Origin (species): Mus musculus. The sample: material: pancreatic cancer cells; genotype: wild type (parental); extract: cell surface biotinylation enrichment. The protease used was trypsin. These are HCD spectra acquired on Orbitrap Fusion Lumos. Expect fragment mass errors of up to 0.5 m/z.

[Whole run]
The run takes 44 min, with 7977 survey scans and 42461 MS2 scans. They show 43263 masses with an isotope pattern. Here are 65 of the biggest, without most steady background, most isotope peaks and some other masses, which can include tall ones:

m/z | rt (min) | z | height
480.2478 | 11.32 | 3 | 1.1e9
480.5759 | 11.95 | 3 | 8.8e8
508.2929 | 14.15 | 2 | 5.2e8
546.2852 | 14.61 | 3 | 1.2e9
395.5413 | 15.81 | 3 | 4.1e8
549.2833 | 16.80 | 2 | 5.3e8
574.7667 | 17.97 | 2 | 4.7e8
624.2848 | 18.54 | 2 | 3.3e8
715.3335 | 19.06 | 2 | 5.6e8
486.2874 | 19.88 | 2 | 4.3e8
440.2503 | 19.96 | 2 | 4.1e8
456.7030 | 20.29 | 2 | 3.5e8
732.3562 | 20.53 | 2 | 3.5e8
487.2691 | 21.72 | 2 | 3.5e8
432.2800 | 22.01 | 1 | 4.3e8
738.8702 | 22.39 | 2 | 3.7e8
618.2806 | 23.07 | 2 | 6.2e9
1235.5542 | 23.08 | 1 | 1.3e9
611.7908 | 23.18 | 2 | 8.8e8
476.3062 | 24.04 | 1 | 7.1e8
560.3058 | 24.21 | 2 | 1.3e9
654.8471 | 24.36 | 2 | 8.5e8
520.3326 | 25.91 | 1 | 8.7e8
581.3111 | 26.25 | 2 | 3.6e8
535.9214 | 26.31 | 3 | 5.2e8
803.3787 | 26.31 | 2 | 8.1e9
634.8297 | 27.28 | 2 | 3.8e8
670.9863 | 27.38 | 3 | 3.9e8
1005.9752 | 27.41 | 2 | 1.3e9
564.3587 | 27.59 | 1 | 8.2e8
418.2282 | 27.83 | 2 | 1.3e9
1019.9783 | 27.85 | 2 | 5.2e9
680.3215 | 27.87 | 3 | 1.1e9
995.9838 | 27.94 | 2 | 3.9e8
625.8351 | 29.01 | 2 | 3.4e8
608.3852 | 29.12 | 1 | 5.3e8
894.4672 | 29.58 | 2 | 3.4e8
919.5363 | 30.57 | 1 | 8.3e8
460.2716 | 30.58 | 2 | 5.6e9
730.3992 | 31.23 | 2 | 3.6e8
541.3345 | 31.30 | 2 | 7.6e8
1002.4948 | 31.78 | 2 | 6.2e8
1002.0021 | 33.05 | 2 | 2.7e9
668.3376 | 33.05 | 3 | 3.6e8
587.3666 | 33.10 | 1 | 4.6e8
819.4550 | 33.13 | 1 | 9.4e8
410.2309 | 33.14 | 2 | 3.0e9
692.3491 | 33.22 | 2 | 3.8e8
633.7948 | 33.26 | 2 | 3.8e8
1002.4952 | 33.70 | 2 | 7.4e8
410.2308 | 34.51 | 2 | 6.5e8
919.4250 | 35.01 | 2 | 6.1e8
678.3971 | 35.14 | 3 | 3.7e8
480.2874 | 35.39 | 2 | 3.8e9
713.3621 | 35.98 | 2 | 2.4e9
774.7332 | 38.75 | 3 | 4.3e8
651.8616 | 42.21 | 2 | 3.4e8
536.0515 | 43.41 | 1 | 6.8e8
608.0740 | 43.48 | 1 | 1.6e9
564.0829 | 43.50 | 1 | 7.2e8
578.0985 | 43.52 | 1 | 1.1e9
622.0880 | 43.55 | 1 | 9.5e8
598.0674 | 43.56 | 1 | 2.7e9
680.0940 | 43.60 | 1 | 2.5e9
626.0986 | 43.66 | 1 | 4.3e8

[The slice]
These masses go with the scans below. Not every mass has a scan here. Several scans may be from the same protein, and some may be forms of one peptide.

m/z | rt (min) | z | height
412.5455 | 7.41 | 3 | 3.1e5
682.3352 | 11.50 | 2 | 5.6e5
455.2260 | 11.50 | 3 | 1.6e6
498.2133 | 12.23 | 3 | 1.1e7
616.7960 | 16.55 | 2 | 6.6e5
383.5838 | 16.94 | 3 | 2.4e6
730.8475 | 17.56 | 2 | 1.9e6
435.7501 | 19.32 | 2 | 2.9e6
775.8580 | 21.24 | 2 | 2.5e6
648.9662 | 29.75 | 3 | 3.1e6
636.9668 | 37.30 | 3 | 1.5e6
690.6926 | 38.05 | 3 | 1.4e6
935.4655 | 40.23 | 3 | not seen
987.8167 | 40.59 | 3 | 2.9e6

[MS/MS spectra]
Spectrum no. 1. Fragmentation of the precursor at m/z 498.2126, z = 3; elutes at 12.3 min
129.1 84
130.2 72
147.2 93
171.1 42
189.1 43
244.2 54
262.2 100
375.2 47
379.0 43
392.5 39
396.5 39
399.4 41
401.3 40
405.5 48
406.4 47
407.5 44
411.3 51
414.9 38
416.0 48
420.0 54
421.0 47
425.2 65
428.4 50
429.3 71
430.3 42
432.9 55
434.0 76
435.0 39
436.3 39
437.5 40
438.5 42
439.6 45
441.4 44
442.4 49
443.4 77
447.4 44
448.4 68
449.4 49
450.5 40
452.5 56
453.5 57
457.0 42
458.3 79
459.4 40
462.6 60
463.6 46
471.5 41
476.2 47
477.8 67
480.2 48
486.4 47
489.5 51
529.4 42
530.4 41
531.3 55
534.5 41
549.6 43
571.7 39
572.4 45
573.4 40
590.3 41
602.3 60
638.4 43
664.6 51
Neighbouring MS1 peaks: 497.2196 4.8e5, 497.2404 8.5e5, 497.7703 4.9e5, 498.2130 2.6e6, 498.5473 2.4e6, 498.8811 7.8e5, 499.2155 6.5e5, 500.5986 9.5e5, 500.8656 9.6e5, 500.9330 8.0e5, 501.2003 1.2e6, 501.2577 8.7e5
Fragment annotation: nothing assigned
Peptide matches: unknown

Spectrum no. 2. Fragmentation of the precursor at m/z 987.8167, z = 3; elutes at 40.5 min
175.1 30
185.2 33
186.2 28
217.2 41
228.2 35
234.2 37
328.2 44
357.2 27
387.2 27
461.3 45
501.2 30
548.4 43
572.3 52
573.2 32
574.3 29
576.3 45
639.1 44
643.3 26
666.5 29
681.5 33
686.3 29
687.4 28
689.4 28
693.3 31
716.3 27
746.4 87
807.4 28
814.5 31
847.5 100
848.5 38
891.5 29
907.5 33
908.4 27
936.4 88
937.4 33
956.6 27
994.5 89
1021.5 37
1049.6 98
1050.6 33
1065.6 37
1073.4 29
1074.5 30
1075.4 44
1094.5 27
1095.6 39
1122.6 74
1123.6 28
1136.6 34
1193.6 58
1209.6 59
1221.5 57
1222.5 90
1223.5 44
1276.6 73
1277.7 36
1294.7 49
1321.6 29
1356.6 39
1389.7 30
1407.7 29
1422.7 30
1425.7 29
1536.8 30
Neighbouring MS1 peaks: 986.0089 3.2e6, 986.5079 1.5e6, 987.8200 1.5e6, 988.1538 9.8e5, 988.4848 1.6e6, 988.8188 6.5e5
Fragment annotation:
234.2 → y2
461.3 → y4
576.3 → y5
689.4 → y6
746.4 → y7
847.5 → y8
994.5 → y9
1065.6 → y10
1122.6 → y11
1209.6 → y12
1425.7 → y14
328.2 → b3
693.3 → b6
807.4 → b7
936.4 → b8
1049.6 → b9
1136.6 → b10
1294.7 → b12
1407.7 → b13
1536.8 → b14
1276.6 → b12-H2O
1389.7 → b13-H2O
185.2 → a2
1193.6 → b11 or b23^2
848.5 → y8 M+1
937.4 → b8 M+1
1050.6 → b9 M+1
1123.6 → y11 M+1
1277.7 → b12-H2O M+1
Peptide matches:
  VLDLDHNEISGTIEDTSGAFTGLDNLSK (prob. 0.99)

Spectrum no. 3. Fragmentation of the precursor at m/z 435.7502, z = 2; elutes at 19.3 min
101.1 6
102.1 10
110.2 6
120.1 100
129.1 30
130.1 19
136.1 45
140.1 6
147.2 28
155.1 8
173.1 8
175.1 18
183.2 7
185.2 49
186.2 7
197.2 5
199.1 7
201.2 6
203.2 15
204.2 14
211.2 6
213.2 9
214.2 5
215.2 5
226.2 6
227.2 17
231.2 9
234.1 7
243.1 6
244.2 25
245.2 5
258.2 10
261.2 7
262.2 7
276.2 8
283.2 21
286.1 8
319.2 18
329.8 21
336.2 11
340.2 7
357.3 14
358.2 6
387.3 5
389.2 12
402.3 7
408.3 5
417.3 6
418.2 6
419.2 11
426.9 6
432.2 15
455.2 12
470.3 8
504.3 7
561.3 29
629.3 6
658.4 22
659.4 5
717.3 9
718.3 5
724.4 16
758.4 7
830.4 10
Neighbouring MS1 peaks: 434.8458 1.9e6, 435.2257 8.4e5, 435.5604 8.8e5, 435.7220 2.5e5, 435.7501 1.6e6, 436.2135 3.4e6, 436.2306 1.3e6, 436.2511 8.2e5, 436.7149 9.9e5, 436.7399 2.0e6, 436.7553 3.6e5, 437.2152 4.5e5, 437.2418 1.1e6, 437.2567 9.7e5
Fragment annotation:
147.2 → y1
357.3 → y3
470.3 → y4
201.2 → b2
724.4 → b7
129.1 → y1-H2O
243.1 → y2-NH3
340.2 → y3-NH3
183.2 → b2-H2O
102.1 → a1
173.1 → a2
244.2 → a3
426.9 → precursor-H2O^2
Peptide matches:
  EAAELPIK (prob. 0.60)
  VLPPSTEK (prob. 0.10)
  anything else (prob. 0.30)

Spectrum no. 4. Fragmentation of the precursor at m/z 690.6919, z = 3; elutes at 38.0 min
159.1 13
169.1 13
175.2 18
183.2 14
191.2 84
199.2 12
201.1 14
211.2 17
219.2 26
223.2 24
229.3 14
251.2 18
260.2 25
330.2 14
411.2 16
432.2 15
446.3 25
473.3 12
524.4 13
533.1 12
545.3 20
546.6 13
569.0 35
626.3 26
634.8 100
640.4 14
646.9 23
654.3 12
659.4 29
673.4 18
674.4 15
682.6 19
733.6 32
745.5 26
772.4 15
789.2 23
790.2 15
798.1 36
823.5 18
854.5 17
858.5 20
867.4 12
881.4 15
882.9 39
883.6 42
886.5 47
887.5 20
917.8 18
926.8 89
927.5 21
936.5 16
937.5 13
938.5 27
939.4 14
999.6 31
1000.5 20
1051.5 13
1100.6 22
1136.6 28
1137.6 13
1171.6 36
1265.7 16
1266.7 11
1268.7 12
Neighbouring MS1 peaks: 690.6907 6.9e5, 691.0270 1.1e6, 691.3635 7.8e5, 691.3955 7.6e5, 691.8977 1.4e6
Fragment annotation:
175.2 → y1
473.3 → y4
659.4 → y6
330.2 → y6^2
772.4 → y7
886.5 → y8
999.6 → y9
1136.6 → y10
569.0 → y10^2
1265.7 → y11
733.6 → y13^2
798.1 → y14^2
854.5 → y15^2
882.9 → y16^2
926.8 → y17^2
219.2 → b2
201.1 → b2-H2O
191.2 → a2
887.5 → y8 M+1
1000.5 → y9 M+1
1137.6 → y10 M+1
1266.7 → y11 M+1
Peptide matches:
  AFSGLESLEHLNLGENAIR (prob. 0.99)

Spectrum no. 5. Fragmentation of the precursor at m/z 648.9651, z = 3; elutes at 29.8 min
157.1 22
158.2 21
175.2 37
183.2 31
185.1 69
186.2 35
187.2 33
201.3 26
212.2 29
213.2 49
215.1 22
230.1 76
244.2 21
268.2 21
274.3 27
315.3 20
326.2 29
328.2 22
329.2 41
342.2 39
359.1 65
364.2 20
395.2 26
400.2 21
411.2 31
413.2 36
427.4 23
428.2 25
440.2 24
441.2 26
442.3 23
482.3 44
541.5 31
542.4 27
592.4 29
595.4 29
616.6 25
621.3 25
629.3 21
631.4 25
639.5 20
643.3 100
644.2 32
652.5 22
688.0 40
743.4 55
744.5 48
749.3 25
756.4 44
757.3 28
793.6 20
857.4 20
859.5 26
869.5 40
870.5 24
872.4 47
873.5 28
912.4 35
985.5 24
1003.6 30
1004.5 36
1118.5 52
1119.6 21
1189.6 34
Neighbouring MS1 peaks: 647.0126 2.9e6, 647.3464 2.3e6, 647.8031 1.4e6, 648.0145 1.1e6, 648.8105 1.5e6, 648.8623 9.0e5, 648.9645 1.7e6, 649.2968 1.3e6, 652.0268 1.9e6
Fragment annotation:
175.2 → y1
274.3 → y2
411.2 → y3
482.3 → y4
629.3 → y5
315.3 → y5^2
743.4 → y6
872.4 → y7
1003.6 → y8
1118.5 → y9
1189.6 → y10
595.4 → y10^2
652.5 → y11^2
688.0 → y12^2
230.1 → b2
359.1 → b3
756.4 → b7
157.1 → y1-H2O
212.2 → b2-H2O
440.2 → b4-H2O
441.2 → b4-NH3
643.3 → precursor-H2O^3
873.5 → y7 M+1
1119.6 → y9 M+1
Peptide matches:
  DNEVLANADMENFAHVR (prob. 0.99)

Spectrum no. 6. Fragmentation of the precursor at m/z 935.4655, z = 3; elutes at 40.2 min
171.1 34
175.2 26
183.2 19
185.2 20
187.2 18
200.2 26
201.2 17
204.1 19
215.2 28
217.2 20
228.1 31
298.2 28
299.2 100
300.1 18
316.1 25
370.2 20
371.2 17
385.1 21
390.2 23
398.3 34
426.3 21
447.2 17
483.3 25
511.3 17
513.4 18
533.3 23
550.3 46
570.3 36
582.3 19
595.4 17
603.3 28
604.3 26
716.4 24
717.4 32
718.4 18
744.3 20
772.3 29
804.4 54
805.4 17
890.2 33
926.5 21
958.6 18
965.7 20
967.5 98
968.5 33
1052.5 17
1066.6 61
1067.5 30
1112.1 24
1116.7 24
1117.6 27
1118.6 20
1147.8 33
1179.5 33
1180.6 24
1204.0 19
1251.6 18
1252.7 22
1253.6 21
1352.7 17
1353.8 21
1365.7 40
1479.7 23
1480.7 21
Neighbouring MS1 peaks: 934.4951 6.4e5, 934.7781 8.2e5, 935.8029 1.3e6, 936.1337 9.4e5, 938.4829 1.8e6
Fragment annotation:
175.2 → y1
426.3 → y3
513.4 → y4
570.3 → y5
717.4 → y6
804.4 → y7
967.5 → y8
1066.6 → y9
1179.5 → y10
1365.7 → y12
1479.7 → y13
890.2 → y16^2
1112.1 → y20^2
1147.8 → y21^2
171.1 → b2
299.2 → b3
398.3 → b4
511.3 → b5
582.3 → b6
1052.5 → y19-H2O^2
370.2 → a4
483.3 → a5
718.4 → y6 M+1
805.4 → y7 M+1
968.5 → y8 M+1
1067.5 → y9 M+1
1180.6 → y10 M+1
1480.7 → y13 M+1
Peptide matches:
  VAQVLATDLDEGLNGEIVYSFGSHNR (prob. 0.99)

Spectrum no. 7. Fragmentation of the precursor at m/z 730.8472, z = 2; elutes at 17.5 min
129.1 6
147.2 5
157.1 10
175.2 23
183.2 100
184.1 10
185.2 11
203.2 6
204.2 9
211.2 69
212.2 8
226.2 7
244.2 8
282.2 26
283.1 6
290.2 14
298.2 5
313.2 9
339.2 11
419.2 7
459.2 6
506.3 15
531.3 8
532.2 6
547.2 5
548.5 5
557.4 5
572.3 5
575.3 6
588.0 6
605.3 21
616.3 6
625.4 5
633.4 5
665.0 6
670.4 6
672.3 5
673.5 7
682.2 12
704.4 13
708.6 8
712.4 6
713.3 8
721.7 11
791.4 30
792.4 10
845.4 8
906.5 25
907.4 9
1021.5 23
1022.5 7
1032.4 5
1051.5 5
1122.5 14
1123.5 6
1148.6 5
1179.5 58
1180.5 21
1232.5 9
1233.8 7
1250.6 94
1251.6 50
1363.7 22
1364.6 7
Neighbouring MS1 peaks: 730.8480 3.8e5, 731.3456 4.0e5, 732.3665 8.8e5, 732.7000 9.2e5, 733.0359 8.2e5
Fragment annotation:
175.2 → y1
290.2 → y2
419.2 → y3
506.3 → y4
605.3 → y5
704.4 → y6
791.4 → y7
906.5 → y8
1021.5 → y9
1122.5 → y10
1179.5 → y11
1250.6 → y12
1363.7 → y13
682.2 → y13^2
211.2 → b2
282.2 → b3
339.2 → b4
670.4 → b7
157.1 → y1-H2O
1232.5 → y12-H2O
673.5 → y13-H2O^2
183.2 → a2
721.7 → precursor-H2O^2
792.4 → y7 M+1
907.4 → y8 M+1
1022.5 → y9 M+1
1123.5 → y10 M+1
1180.5 → y11 M+1
1251.6 → y12 M+1
1364.6 → y13 M+1
Peptide matches:
  PLAGTDDSVVSEDR (prob. 0.99)

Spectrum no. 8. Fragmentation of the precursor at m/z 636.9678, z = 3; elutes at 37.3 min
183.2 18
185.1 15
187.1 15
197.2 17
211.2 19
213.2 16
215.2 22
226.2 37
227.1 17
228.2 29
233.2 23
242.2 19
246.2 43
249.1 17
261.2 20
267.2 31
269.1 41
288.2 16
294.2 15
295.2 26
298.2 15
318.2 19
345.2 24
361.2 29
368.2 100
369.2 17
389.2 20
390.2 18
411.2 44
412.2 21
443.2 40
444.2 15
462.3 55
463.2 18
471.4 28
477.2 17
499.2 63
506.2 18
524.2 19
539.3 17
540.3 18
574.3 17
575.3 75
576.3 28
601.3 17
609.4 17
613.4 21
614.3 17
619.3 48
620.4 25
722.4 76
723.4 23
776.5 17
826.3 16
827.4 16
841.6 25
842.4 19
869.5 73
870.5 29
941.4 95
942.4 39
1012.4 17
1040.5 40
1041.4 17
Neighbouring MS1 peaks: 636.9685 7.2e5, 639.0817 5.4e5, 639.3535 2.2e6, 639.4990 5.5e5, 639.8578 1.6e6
Fragment annotation:
246.2 → y2
361.2 → y3
462.3 → y4
575.3 → y5
288.2 → y5^2
722.4 → y6
869.5 → y7
269.1 → b2
368.2 → b3
499.2 → b4
826.3 → b7
941.4 → b8
471.4 → b8^2
1040.5 → b9
228.2 → y2-H2O
369.2 → b3 M+1
463.2 → y4 M+1
576.3 → y5 M+1
723.4 → y6 M+1
870.5 → y7 M+1
942.4 → b8 M+1
1041.4 → b9 M+1
Peptide matches:
  MHVMPDDDVFFITDVK (prob. 0.99)

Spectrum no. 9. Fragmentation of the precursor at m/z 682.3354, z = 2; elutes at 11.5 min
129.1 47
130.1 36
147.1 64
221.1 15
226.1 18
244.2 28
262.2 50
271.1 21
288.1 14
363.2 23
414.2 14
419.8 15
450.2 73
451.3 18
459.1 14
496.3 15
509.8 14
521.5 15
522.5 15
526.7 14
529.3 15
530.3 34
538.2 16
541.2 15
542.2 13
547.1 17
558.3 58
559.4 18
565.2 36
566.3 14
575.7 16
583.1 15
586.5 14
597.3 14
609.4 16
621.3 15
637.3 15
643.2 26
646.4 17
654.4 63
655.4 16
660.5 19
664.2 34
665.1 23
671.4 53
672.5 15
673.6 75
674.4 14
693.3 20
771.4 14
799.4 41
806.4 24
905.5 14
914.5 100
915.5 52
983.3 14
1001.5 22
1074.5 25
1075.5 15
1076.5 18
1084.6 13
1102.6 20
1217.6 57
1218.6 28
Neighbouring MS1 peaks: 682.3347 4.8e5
Fragment annotation:
147.1 → y1
262.2 → y2
363.2 → y3
450.2 → y4
565.2 → y5
693.3 → y6
806.4 → y7
905.5 → y8
1076.5 → y10
288.1 → b2
459.1 → b4
558.3 → b5
671.4 → b6
799.4 → b7
914.5 → b8
1001.5 → b9
1102.6 → b10
1217.6 → b11
609.4 → b11^2
129.1 → y1-H2O
244.2 → y2-H2O
271.1 → b2-NH3
541.2 → b5-NH3
654.4 → b6-NH3
1084.6 → b10-H2O
530.3 → a5
1074.5 → a10
673.6 → precursor-H2O^2
451.3 → y4 M+1
559.4 → b5 M+1
566.3 → y5 M+1
655.4 → b6-NH3 M+1
672.5 → b6 M+1
915.5 → b8 M+1
1218.6 → b11 M+1
Peptide matches:
  MRNGVLQDSTDK (prob. 0.99)

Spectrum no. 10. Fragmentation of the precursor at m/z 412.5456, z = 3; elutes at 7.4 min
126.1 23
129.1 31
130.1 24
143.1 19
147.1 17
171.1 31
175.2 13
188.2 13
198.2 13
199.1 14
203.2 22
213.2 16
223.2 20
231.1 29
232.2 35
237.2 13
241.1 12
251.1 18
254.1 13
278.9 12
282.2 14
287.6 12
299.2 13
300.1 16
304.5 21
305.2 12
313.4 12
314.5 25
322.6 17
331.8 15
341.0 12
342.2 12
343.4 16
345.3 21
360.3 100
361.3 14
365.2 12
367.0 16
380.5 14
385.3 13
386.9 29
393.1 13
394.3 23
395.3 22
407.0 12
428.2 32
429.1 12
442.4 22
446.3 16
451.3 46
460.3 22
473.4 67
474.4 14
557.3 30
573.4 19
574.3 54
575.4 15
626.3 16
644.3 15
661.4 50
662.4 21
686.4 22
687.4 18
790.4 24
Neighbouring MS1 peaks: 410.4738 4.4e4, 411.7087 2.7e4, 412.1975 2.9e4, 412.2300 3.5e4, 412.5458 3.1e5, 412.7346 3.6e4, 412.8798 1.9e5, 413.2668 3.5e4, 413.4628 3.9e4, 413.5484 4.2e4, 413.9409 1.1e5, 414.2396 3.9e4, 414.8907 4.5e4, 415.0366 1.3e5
Fragment annotation:
147.1 → y1
360.3 → y3
473.4 → y4
574.3 → y5
661.4 → y6
790.4 → y7
460.3 → y8^2
446.3 → b4
129.1 → y1-H2O
342.2 → y3-H2O
198.2 → b2-H2O
199.1 → b2-NH3
428.2 → b4-H2O
361.3 → y3 M+1
429.1 → b4-H2O M+1
474.4 → y4 M+1
575.4 → y5 M+1
Peptide matches:
  QSTEESTIGRK (prob. 0.99)

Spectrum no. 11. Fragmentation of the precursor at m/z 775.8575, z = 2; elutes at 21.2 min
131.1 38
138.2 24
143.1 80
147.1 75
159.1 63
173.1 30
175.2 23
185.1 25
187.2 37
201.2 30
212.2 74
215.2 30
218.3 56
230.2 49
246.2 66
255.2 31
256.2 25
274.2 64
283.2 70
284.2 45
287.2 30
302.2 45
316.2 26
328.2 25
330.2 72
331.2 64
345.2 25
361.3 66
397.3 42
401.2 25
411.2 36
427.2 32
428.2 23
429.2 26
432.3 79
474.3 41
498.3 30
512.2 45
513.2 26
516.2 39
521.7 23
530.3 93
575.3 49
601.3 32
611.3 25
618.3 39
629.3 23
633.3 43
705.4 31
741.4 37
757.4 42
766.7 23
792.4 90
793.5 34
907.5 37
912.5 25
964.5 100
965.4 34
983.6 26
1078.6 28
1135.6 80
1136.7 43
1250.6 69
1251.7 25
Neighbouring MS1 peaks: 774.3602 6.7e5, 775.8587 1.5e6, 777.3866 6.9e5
Fragment annotation:
147.1 → y1
218.3 → y2
432.3 → y4
618.3 → y5
705.4 → y6
792.4 → y7
907.5 → y8
964.5 → y9
1078.6 → y10
1135.6 → y11
1250.6 → y12
143.1 → b2
230.2 → b3
212.2 → b3-H2O
766.7 → precursor-H2O^2
159.1 → imm(W)
793.5 → y7 M+1
965.4 → y9 M+1
1136.7 → y11 M+1
1251.7 → y12 M+1
Peptide matches:
  AASADGNGDSSWTLAK (prob. 0.99)

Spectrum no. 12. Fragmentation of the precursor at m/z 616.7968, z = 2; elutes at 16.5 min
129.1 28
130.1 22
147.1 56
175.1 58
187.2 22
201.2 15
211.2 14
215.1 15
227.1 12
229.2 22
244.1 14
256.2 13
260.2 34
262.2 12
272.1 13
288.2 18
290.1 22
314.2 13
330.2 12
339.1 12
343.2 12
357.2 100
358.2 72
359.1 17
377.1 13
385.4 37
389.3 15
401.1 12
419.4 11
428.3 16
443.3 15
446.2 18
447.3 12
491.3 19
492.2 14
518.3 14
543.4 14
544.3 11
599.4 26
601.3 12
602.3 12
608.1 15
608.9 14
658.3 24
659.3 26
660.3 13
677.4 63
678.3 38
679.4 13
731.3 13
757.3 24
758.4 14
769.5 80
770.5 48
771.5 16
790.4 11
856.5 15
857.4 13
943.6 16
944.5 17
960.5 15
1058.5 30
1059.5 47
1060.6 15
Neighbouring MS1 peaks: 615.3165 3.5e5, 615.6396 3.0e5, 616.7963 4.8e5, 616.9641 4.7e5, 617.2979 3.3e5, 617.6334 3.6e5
Fragment annotation:
260.2 → y2
357.2 → y3
543.4 → y5
769.5 → y7
385.4 → y7^2
856.5 → y8
943.6 → y9
1058.5 → y10
175.1 → b2
290.1 → b3
377.1 → b4
129.1 → y1-H2O
272.1 → b3-H2O
446.2 → b5-H2O
262.2 → a3
147.1 → y1 or a2
608.1 → precursor-H2O^2
770.5 → y7 M+1
Peptide matches:
  ACDSSPESVPLK (prob. 0.99)

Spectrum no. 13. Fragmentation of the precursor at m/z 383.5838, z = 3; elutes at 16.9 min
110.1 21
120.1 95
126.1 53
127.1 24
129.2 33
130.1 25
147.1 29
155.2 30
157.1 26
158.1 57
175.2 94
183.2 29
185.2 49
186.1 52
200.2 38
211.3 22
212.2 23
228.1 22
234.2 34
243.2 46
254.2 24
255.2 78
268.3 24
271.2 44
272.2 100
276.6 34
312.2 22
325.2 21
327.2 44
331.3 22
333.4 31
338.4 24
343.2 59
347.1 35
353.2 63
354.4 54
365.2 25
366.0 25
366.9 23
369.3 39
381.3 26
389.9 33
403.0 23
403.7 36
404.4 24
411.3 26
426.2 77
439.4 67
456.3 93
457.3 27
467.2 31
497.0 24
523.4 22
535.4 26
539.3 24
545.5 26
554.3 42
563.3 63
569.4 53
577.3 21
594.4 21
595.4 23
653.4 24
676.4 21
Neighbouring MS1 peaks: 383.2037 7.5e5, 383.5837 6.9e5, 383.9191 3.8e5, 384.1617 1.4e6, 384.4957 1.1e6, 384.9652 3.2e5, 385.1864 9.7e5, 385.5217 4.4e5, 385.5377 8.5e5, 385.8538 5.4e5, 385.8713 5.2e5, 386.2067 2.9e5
Fragment annotation:
175.2 → y1
272.2 → y2
343.2 → y3
456.3 → y4
569.4 → y5
497.0 → y9^2
234.2 → b4^2
403.7 → b7^2
439.4 → b8^2
254.2 → y2-H2O
325.2 → y3-H2O
338.4 → b6-H2O^2
129.2 → a1
157.1 → y1-H2O or b2^2
457.3 → y4 M+1
Peptide matches:
  RRGPLLLAPR (prob. 0.99)

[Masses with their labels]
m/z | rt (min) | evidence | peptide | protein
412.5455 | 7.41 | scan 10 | QSTEESTIGRK | Slc39a10
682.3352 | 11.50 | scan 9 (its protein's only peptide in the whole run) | MRNGVLQDSTDK | Slc5a6 (rests on one peptide)
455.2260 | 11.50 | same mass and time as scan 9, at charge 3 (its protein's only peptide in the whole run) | MRNGVLQDSTDK | Slc5a6 (rests on one peptide)
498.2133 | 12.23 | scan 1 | unassigned | -
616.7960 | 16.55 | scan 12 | ACDSSPESVPLK | Lrig1
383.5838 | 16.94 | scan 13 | RRGPLLLAPR | Lrig1
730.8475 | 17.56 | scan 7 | PLAGTDDSVVSEDR | Slc39a10
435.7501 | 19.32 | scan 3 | EAAELPIK (uncertain) | Slc39a10, if the peptide is right
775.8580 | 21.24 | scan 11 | AASADGNGDSSWTLAK | Lrig1
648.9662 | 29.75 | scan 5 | DNEVLANADMENFAHVR | Lrig1
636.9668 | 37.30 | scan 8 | MHVMPDDDVFFITDVK | Lrig1
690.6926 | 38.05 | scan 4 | AFSGLESLEHLNLGENAIR | Lrig1
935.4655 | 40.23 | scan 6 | VAQVLATDLDEGLNGEIVYSFGSHNR | Pcdhgc3
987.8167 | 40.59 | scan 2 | VLDLDHNEISGTIEDTSGAFTGLDNLSK | Lrig1

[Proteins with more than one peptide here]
- Scans 2, 4, 5, 8, 11, 12 and 13: 7 peptides of Leucine-rich repeats and immunoglobulin-like domains protein 1 (Lrig1, P70193). These scans cover residues 361-388, 403-421, 535-551, 650-665, 1004-1019, 1063-1074 and 1081-1090 of its 1091 residues.
- Scans 7 and 10: 2 peptides of Zinc transporter ZIP10 (Slc39a10, Q6P5F6). These scans cover residues 536-546 and 565-578 of its 833 residues. Scan 3 may belong here too.